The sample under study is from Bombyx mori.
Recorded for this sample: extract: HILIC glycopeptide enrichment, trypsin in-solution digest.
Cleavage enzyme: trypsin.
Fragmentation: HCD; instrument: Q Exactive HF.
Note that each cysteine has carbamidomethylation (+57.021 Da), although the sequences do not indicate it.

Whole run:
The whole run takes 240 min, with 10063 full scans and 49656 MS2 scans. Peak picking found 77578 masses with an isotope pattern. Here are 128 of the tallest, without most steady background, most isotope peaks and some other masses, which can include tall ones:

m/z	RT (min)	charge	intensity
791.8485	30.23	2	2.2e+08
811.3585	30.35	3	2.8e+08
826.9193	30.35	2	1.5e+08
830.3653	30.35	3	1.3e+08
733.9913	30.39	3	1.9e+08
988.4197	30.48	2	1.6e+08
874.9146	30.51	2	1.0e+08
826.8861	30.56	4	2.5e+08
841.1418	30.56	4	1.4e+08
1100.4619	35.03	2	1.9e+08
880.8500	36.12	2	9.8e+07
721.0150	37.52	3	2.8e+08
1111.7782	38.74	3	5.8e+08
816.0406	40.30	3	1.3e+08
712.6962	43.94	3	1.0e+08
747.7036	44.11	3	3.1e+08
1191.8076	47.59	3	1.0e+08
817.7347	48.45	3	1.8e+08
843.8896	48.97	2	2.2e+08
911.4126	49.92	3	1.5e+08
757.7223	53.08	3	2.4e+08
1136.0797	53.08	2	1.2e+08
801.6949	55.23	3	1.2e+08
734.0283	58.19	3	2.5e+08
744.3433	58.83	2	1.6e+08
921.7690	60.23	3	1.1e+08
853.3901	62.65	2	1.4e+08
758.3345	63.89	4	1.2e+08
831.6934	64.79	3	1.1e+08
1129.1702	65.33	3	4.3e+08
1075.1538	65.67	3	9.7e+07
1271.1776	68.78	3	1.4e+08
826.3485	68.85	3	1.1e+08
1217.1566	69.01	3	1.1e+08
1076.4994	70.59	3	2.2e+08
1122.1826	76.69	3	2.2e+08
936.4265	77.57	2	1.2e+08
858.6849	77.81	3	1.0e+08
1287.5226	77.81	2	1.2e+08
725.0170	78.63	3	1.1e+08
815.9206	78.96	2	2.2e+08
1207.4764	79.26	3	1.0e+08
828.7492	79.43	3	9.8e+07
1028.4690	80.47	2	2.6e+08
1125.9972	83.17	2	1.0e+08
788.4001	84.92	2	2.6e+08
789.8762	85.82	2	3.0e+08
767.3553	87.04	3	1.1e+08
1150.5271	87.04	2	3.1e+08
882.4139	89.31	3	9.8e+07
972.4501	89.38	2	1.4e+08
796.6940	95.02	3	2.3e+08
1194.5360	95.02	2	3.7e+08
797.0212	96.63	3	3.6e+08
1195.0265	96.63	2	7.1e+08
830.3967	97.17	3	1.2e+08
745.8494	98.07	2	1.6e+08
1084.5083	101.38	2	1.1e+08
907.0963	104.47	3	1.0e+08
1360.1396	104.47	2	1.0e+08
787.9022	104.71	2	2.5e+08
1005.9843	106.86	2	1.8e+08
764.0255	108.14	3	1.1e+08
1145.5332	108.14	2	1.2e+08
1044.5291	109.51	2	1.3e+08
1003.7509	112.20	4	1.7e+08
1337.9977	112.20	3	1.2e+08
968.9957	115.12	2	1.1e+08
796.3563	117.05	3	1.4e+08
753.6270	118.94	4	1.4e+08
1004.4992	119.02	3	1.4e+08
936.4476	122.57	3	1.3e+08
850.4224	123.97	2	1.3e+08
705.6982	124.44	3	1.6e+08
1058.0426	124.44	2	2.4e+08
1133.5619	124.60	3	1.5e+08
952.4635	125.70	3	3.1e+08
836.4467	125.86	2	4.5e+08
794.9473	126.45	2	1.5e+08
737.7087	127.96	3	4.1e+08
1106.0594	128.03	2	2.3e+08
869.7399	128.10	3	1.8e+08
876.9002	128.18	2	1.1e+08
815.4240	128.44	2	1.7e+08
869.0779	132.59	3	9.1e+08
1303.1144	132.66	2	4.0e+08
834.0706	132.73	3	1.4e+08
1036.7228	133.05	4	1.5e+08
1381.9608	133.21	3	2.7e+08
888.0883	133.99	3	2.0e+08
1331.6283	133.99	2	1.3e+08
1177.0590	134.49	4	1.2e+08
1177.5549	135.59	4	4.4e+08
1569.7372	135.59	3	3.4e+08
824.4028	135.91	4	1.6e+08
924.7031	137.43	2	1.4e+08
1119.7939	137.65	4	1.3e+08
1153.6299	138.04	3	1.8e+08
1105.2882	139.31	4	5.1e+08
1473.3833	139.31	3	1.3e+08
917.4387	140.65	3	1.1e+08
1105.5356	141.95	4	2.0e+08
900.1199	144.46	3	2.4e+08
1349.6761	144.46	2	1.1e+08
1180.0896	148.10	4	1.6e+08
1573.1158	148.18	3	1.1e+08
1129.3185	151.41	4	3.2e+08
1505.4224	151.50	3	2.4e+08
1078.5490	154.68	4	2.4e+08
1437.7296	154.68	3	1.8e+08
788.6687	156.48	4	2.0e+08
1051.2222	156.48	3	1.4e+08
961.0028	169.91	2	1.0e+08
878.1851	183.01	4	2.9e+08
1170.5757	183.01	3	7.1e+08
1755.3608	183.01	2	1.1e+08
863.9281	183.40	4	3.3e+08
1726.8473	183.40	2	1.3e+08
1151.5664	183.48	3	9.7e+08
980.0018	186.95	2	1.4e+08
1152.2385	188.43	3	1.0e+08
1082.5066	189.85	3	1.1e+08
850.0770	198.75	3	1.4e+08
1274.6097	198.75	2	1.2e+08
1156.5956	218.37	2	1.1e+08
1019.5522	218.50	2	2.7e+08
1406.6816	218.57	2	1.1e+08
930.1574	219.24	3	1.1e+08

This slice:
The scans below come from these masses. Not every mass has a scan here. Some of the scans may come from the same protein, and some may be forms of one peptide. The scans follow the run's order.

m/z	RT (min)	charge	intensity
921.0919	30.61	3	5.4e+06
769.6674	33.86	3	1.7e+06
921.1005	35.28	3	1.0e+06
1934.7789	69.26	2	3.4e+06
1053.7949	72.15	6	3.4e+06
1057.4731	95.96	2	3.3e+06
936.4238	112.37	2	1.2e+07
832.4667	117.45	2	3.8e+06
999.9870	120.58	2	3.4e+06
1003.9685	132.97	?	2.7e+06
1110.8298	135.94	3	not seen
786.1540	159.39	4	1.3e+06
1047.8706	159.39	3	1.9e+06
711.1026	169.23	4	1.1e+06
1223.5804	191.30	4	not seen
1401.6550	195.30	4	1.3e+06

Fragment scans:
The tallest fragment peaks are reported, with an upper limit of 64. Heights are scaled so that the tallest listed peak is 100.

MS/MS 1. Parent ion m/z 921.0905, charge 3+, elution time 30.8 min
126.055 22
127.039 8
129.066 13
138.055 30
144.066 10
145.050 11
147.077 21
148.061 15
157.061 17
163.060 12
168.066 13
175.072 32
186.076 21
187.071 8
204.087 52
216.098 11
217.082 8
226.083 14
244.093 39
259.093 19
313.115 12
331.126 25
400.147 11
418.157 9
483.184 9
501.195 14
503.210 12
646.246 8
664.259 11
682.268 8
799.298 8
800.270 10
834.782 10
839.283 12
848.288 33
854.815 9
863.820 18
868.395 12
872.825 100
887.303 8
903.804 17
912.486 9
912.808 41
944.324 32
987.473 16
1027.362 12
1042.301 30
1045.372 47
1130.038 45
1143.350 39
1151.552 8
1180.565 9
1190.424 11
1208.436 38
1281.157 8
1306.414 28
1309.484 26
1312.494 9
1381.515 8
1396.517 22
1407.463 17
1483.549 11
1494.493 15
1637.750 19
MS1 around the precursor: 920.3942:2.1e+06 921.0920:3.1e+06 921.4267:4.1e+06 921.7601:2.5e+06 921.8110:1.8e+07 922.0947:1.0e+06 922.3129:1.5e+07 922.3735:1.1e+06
Ranked matches:
1. DASQTPSTPSSHEAHSQTPEVQQSPK (about even, 60%)
2. another sequence or form (about even, 40%)
Annotated peaks:
187.071	b2
503.210	b5
912.486	y8
987.473	y18++
1130.038	y21++
1180.565	y22++

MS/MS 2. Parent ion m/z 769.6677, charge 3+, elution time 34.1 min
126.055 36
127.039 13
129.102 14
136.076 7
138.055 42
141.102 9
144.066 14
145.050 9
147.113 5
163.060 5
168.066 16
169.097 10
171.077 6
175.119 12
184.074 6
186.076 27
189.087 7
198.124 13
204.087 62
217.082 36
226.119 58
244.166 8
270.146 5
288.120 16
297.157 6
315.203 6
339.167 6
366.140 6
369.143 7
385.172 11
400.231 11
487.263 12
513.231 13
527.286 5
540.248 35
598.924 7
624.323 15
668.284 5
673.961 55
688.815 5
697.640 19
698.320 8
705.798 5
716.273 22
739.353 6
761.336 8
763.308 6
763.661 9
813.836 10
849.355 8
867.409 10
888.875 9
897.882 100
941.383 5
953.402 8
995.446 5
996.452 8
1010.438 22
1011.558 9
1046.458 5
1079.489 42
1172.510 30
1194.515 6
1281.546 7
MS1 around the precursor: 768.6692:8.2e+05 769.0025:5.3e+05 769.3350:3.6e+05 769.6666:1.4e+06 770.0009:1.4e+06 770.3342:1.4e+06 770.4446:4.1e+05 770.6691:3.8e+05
Ranked matches:
1. TDAPQPATDESDPDQDHSPQR (almost certain, 99%)
Annotated peaks:
141.102	internal AP-CO
169.097	internal AP
175.119	y1
189.087	a2
198.124	internal PQ-CO
217.082	b2
226.119	internal PQ
270.146	internal PAT
288.120	b3
297.157	internal APQ
385.172	b4
400.231	y3
487.263	y4
513.231	b5
540.248	y9++
624.323	y5
673.961	y18+++
697.640	y19+++
705.798	y12++
739.353	y6
763.308	y13++
763.661	p-H2O+++
813.836	y14++
849.355	y15++
867.409	y7
888.875	y16-H2O++
897.882	y16++
953.402	y17-NH3++
1010.438	y18++
1079.489	y9
1194.515	y10
1281.546	y11

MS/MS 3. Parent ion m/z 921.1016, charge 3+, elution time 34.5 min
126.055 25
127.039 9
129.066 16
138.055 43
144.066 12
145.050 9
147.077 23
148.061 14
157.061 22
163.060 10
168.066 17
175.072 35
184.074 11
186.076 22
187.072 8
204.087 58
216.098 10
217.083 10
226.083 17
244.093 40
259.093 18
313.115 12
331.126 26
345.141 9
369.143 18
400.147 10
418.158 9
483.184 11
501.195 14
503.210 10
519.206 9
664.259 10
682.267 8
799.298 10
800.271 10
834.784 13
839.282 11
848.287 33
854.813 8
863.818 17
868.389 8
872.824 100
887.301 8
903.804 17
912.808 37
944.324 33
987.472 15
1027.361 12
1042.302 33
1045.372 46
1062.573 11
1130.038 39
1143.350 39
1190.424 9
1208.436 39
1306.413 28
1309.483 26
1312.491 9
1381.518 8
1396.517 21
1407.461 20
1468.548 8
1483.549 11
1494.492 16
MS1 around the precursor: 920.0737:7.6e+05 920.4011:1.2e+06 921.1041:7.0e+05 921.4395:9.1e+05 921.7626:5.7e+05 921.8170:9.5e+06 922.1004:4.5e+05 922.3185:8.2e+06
Ranked matches:
1. DASQTPSTPSSHEAHSQTPEVQQSPK (about even, 60%)
2. another sequence or form (about even, 40%)
Annotated peaks:
187.072	b2
503.210	b5
987.472	y18++
1130.038	y21++

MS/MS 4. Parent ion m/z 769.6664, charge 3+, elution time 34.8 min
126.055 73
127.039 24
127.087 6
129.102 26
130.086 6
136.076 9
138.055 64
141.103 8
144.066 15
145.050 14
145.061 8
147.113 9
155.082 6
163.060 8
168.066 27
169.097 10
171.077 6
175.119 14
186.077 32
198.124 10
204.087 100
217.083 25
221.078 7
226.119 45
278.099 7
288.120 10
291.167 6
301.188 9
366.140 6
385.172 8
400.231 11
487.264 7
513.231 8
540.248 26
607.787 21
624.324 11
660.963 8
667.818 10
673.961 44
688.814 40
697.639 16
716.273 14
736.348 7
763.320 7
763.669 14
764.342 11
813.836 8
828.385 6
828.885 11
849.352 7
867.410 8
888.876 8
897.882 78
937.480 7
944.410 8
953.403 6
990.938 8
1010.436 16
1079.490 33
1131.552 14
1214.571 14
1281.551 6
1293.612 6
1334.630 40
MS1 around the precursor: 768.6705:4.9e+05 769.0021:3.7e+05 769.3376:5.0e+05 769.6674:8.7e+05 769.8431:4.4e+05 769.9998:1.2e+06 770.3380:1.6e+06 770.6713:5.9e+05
The same precursor as scan 2. Recurring here: scan 2's y11, y13++, y14++, y15++, y16++, y18++, y18+++ and y19+++.
Ranked matches:
1. TDAPQPATDESDPDQDHSPQR (almost certain, 99%)
Annotated peaks:
175.119	y1
217.083	b2
288.120	b3
385.172	b4
400.231	y3
487.264	y4
513.231	b5
540.248	y9++
624.324	y5
673.961	y18+++
697.639	y19+++
763.320	y13++
763.669	p-H2O+++
813.836	y14++
849.352	y15++
867.410	y7
888.876	y16-H2O++
897.882	y16++
953.403	y17-NH3++
1010.436	y18++
1079.490	y9
1281.551	y11

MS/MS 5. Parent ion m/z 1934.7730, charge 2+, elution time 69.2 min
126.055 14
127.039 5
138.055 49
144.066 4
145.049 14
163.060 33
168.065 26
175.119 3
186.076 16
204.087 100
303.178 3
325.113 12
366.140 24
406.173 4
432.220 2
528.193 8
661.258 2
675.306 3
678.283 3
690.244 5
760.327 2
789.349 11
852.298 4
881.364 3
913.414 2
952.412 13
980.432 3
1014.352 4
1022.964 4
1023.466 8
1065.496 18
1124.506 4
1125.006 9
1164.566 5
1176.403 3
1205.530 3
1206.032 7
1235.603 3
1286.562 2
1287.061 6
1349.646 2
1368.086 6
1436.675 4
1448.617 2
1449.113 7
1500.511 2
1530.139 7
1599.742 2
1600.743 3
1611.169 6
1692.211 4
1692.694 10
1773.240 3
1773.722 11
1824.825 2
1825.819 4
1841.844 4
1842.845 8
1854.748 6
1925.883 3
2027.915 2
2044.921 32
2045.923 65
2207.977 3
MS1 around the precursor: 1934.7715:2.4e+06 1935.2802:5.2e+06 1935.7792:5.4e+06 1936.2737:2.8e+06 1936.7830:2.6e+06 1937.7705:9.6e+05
Ranked matches: unidentified

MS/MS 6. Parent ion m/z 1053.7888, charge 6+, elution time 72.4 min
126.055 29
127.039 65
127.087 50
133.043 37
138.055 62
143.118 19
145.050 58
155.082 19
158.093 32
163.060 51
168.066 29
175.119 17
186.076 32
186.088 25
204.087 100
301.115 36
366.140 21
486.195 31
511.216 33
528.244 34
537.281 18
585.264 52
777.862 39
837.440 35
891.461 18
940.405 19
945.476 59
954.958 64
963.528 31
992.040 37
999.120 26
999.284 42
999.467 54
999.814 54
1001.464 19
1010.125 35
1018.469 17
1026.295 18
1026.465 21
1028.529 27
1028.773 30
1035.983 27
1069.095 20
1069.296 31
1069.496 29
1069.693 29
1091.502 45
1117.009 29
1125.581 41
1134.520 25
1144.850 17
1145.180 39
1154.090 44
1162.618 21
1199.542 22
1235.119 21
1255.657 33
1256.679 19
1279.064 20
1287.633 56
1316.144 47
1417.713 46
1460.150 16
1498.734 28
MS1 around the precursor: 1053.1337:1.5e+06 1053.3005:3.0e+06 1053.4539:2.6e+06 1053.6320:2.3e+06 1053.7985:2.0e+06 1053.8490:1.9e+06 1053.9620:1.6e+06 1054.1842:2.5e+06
Ranked matches: unassigned

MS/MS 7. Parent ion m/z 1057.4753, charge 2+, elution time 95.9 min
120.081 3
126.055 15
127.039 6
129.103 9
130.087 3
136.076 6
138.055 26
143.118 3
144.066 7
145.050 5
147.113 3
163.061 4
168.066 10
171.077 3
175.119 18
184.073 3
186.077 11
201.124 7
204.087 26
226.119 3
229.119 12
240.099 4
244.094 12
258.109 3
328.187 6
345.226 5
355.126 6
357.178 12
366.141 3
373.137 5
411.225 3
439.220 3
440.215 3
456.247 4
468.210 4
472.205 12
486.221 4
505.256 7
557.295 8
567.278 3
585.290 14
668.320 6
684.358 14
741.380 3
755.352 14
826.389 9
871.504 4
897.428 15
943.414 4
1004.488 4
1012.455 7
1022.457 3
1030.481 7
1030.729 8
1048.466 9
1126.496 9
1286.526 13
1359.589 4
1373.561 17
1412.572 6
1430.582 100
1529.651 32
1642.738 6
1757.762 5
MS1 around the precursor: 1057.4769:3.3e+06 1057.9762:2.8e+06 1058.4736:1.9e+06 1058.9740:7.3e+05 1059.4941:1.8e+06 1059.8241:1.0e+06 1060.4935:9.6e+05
Ranked matches:
1. VEQDLVGSCNDAASYCGIR (almost certain, 99%)
Annotated peaks:
136.076	immonium Y
175.119	y1
201.124	a2
229.119	b2
240.099	internal EQ-H2O
244.094	internal QD
258.109	internal EQ
328.187	internal DLV
345.226	y3
355.126	internal EQD-H2O
357.178	b3
373.137	internal EQD
456.247	internal QDLV
472.205	b4
486.221	internal EQDL
505.256	y4
557.295	a5
567.278	b5-H2O
585.290	b5
668.320	y5
684.358	b6
741.380	b7
755.352	y6
826.389	y7
897.428	y8
943.414	y17++
1012.455	y9
1048.466	p-H2O++
1126.496	y10
1286.526	y11
1359.589	b13
1373.561	y12
1412.572	y13-H2O
1430.582	y13
1529.651	y14
1642.738	y15
1757.762	y16

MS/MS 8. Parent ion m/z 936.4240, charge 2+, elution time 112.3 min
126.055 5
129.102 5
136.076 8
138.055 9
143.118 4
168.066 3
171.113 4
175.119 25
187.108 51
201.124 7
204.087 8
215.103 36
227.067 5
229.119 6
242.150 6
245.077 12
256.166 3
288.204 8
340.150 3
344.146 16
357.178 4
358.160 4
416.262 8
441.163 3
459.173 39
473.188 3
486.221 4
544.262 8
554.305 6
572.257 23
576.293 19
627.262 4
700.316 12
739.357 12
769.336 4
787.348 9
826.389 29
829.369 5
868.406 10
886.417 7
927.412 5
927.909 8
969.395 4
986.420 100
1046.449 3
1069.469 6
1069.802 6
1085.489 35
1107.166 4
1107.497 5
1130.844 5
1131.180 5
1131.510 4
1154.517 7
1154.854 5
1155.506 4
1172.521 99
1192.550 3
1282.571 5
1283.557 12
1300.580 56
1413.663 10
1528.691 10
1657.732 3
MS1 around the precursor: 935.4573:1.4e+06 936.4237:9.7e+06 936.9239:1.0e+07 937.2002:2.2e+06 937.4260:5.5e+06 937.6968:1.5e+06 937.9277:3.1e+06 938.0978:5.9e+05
Ranked matches:
1. DVEDLQSVCSYCQLR (almost certain, 99%)
Annotated peaks:
136.076	immonium Y
175.119	y1
187.108	a2
201.124	internal VE-CO
215.103	b2
227.067	internal ED-H2O
229.119	internal VE
242.150	internal LQ
245.077	internal ED
288.204	y2
340.150	internal EDL-H2O
344.146	b3
357.178	internal DLQ
358.160	internal EDL
416.262	y3
441.163	b4-H2O
459.173	b4
486.221	internal EDLQ
544.262	a5
572.257	b5
576.293	y4
700.316	b6
739.357	y5
769.336	b7-H2O
787.348	b7
826.389	y6
829.369	y13++
868.406	b8-H2O
886.417	b8
927.412	p-H2O++
927.909	p-NH3++
969.395	y7-NH3
986.420	y7
1046.449	b9
1085.489	y8
1154.517	y9-H2O
1172.521	y9
1282.571	y10-H2O
1283.557	y10-NH3
1300.580	y10
1413.663	y11
1528.691	y12
1657.732	y13

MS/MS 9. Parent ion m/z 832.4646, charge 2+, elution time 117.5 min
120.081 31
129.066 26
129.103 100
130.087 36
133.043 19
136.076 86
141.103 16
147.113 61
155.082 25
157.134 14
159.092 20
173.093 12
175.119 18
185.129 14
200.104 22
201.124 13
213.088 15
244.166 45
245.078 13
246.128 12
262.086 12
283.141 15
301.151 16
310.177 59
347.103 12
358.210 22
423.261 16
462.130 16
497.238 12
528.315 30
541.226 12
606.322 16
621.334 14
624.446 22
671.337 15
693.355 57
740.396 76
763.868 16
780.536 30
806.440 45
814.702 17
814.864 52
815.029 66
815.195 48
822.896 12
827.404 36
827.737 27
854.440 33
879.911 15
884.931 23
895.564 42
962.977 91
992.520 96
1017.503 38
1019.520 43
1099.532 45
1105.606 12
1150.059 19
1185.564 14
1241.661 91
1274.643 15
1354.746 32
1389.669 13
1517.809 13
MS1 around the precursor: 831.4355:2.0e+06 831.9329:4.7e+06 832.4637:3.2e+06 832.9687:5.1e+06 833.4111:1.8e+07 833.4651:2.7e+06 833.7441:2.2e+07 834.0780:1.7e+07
Ranked matches: unidentified
Several fragments fit a peptide of similar m/z: AGATCIGVIEHDGSIYNPDGINPK, charge 3, m/z 833.41; its peaks: b2 129.066, y1 147.113, b3 200.104, y2 244.166, b4 301.151, y3 358.210, y5 528.315, y7 740.396, y8 854.440, y9 1017.503, y12 1274.643, y13 1389.669

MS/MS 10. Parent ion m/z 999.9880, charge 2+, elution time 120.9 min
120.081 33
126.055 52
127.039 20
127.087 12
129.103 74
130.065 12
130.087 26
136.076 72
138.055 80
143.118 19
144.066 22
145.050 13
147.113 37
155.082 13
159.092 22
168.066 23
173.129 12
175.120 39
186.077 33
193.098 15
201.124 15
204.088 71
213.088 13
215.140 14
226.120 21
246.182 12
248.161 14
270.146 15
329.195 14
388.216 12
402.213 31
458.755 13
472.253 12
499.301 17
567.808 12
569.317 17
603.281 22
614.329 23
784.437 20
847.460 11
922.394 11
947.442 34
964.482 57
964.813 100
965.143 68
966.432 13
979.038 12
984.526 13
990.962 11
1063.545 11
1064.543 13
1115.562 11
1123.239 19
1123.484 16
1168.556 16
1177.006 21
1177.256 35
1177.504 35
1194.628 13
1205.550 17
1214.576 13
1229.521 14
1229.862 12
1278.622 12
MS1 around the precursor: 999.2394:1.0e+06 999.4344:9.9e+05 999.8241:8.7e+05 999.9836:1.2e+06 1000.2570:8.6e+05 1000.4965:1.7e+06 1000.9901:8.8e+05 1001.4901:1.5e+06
Ranked matches:
1. VDLTYEYMHAGDSASIVK (highly likely, 90%)
Annotated peaks:
129.103	y1-H2O
130.087	y1-NH3
136.076	immonium Y
147.113	y1
246.182	y2
603.281	b10-H2O++
847.460	y9
984.526	y10
990.962	p-H2O++
1115.562	y11
1205.550	b10-H2O
1278.622	y12

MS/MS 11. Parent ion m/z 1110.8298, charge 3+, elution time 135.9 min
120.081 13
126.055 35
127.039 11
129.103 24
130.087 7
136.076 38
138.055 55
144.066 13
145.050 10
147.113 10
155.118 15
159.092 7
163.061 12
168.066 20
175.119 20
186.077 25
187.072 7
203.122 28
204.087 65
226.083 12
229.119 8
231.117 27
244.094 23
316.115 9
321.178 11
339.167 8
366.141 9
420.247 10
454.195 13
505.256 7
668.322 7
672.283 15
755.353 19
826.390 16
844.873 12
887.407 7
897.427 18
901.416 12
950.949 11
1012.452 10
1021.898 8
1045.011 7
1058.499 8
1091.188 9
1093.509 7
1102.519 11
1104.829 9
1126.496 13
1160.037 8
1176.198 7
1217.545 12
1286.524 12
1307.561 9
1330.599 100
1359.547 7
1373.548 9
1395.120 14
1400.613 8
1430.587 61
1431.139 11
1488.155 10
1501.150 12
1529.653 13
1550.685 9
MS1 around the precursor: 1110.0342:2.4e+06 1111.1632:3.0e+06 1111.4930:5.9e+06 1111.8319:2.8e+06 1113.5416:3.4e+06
Against scan 7, this peptide measures about 1216.53 Da heavier. Recurring here: scan 7's y6, y7, y8, y9, y10, y11, y13 and y14.
Ranked matches:
1. VMVSNWNDDRVEQDLVGSCNDAASYCGIR (almost certain, 99%)
Annotated peaks:
136.076	immonium Y
159.092	immonium W
175.119	y1
203.122	a2
231.117	b2
505.256	y4
668.322	y5
755.353	y6
826.390	y7
844.873	b14++
897.427	y8
901.416	b15++
950.949	b16++
1012.452	y9
1104.829	p-H2O+++
1126.496	y10
1217.545	b10
1286.524	y11
1307.561	y23++
1400.613	y24++
1430.587	y13
1501.150	y26++
1529.653	y14
1550.685	y27++

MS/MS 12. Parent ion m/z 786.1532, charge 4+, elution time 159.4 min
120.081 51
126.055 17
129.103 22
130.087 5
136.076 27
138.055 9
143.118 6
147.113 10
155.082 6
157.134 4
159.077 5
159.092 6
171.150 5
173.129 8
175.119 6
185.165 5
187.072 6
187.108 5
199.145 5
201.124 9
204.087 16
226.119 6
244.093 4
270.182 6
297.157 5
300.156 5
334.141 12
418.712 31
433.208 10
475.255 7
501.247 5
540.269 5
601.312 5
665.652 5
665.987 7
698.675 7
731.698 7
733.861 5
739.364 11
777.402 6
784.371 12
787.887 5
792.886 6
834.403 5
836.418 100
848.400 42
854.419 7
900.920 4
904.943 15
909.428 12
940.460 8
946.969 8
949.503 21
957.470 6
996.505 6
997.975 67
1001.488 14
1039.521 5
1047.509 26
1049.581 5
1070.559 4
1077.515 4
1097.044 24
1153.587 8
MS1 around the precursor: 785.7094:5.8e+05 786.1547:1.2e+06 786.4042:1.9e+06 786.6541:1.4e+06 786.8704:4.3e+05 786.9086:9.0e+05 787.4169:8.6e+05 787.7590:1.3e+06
Ranked matches:
1. DAFVIYQGHHGDVGAQIADVVLPGAAYTEK (highly likely, 90%)
Annotated peaks:
120.081	immonium F
129.103	y1-H2O
130.087	y1-NH3
136.076	immonium Y
147.113	y1
155.082	internal PG
159.077	a2
171.150	internal VV-CO
187.072	b2
199.145	internal VV
226.119	internal PGA
297.157	internal PGAA
300.156	internal IAD
334.141	b3
418.712	y8++
433.208	b4
475.255	y9++
540.269	y4
665.652	b19+++
665.987	b19+++ iso1
698.675	b20+++
731.698	b21+++
739.364	y7
784.371	b15++
836.418	y8
848.400	b16++
904.943	b17++
940.460	b18++
949.503	y9
997.975	b19++
1047.509	b20++
1097.044	b21++
1153.587	b22++

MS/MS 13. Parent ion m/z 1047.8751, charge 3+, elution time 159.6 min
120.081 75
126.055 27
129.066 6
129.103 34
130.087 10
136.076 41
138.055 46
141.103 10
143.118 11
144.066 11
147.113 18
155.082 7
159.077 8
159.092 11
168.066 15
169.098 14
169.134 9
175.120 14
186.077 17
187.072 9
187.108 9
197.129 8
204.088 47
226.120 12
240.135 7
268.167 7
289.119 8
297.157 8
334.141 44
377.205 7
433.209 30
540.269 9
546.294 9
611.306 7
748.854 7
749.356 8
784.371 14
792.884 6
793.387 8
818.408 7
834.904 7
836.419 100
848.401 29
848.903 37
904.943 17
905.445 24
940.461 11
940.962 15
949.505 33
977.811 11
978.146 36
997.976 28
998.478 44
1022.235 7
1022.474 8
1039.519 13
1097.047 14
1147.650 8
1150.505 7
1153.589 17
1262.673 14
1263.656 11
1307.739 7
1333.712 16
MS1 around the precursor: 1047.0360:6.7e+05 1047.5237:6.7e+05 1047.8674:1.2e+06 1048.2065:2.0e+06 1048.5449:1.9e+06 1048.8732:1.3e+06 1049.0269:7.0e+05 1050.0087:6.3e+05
Same neutral mass as scan 12, in a different charge state and at about the same time. Shared peaks include scan 12's b18++, b19++, b21++, b22++, y1, y4, y8 and y9.
Ranked matches:
1. DAFVIYQGHHGDVGAQIADVVLPGAAYTEK (almost certain, 99%)
Annotated peaks:
120.081	immonium F
129.066	internal GA
129.103	y1-H2O
130.087	y1-NH3
136.076	immonium Y
147.113	y1
155.082	internal PG
159.077	a2
187.072	b2
226.120	internal PGA
268.167	internal LPG
297.157	internal PGAA
334.141	b3
377.205	y3
433.209	b4
540.269	y4
546.294	b5
611.306	y5
748.854	b14++
749.356	b14++ iso1
784.371	b15++
818.408	y8-H2O
836.419	y8
848.401	b16++
848.903	b16++ iso1
904.943	b17++
905.445	b17++ iso1
940.461	b18++
940.962	b18++ iso1
949.505	y9
997.976	b19++
998.478	b19++ iso1
1097.047	b21++
1147.650	y11
1153.589	b22++
1262.673	y12
1333.712	y13

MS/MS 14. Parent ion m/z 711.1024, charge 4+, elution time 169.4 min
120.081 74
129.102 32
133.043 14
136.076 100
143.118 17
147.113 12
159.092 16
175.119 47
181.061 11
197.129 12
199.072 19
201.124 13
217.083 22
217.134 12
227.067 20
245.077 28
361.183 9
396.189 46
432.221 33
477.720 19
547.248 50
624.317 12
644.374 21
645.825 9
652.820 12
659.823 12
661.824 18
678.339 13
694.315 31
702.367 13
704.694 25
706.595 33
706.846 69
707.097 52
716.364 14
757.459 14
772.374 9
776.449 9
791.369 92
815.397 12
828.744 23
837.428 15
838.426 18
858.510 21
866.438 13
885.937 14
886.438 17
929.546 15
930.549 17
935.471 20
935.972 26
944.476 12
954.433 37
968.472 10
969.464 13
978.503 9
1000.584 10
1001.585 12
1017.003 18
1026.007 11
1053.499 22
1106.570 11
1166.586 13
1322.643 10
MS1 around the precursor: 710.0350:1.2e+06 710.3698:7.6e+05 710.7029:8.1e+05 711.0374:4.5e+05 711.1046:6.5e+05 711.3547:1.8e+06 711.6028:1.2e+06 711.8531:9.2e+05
Ranked matches:
1. EDIGINLHHWHWHLVYPFDAADR (almost certain, 99%)
Annotated peaks:
120.081	immonium F
136.076	immonium Y
159.092	immonium W
175.119	y1
217.083	a2
227.067	b2-H2O
245.077	b2
361.183	y3
396.189	y7++
432.221	y4
477.720	y8++
547.248	y5
694.315	y6
706.595	p-H2O++++
706.846	p-NH3++++
707.097	p-NH3++++ iso1
791.369	y7
828.744	y20+++
866.438	y21+++
885.937	b14-H2O++
886.438	b14-H2O++ iso1
935.471	b15-H2O++
935.972	b15-H2O++ iso1
944.476	b15++
954.433	y8
1017.003	b16-H2O++
1026.007	b16++
1053.499	y9
1166.586	y10
Probable co-eluting peptide: LRQEYFMCAATLQDIIR, charge 3, m/z 710.03; its peaks: y5 644.374, y6 757.459, b6 837.428, y7 858.510, y8 929.546, b7 968.472, y9 1000.584

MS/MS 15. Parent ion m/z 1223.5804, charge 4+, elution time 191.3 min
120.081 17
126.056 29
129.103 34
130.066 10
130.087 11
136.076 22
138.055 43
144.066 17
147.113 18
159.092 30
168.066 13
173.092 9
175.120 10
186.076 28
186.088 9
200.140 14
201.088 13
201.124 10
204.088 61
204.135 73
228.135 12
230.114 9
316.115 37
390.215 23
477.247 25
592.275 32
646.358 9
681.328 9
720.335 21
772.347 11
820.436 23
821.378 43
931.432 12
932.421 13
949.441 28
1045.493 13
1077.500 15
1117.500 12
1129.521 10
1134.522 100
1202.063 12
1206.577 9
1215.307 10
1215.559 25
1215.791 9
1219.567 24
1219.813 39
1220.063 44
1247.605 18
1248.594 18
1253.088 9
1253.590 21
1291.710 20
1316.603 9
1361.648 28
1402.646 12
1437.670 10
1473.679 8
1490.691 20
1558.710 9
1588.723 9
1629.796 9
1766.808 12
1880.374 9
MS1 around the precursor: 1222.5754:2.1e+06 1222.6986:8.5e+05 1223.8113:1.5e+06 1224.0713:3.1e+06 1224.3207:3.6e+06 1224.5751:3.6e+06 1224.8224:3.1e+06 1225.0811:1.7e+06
Ranked matches: no confident match

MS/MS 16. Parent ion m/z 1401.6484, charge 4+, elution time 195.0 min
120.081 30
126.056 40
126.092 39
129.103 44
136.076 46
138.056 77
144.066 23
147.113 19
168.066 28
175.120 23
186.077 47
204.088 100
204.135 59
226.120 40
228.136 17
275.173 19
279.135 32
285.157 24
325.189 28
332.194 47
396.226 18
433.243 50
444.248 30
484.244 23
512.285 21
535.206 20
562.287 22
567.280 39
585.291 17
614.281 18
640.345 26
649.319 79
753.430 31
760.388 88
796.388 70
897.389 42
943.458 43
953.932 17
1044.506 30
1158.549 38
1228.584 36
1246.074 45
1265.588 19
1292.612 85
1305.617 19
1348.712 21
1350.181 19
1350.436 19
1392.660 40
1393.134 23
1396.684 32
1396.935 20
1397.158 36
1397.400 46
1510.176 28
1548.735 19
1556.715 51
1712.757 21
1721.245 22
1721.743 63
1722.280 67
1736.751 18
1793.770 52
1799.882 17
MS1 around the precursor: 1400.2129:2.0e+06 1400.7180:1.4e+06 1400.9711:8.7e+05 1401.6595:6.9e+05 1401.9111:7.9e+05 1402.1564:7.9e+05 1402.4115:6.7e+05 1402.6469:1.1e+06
Ranked matches: no peptide assigned

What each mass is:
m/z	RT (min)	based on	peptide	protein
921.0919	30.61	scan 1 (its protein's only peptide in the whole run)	DASQTPSTPSSHEAHSQTPEVQQSPK (uncertain)	Dymeclin (A0A8R1WLK8), if the peptide is right (rests on one peptide)
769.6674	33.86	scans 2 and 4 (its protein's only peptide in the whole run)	TDAPQPATDESDPDQDHSPQR	Sphingomyelin synthase-like domain-containing protein (A0A8R2C6S0) (rests on one peptide)
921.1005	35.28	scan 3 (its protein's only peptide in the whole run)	DASQTPSTPSSHEAHSQTPEVQQSPK (uncertain)	Dymeclin (A0A8R1WLK8), if the peptide is right (rests on one peptide)
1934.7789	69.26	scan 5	unknown	-
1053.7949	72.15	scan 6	unknown	-
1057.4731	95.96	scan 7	VEQDLVGSCNDAASYCGIR	Phenoloxidase subunit 1 (Q27451)
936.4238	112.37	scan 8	DVEDLQSVCSYCQLR	Phenoloxidase subunit 1 (Q27451)
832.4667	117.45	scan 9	unknown	-
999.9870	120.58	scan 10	VDLTYEYMHAGDSASIVK	NADH-ubiquinone oxidoreductase 75 kDa subunit, mitochondrial (A0A8R2AP21)
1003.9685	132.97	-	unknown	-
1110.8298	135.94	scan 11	VMVSNWNDDRVEQDLVGSCNDAASYCGIR	Phenoloxidase subunit 1 (Q27451)
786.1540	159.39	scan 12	DAFVIYQGHHGDVGAQIADVVLPGAAYTEK	NADH-ubiquinone oxidoreductase 75 kDa subunit, mitochondrial (A0A8R2AP21)
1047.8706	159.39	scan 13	DAFVIYQGHHGDVGAQIADVVLPGAAYTEK	NADH-ubiquinone oxidoreductase 75 kDa subunit, mitochondrial (A0A8R2AP21)
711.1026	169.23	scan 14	EDIGINLHHWHWHLVYPFDAADR	Phenoloxidase subunit 1 (Q27451)
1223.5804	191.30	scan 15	unknown	-
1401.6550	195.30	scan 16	unknown	-

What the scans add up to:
- Scans 7, 8, 11 and 14: 4 peptides of Phenoloxidase subunit 1 (Q27451). These scans cover residues 105-119, 201-223 and 605-633 of its 685 residues.
- Scans 10, 12 and 13: 2 peptides of NADH-ubiquinone oxidoreductase 75 kDa subunit, mitochondrial (A0A8R2AP21). These scans cover residues 445-462 and 573-602 of its 731 residues.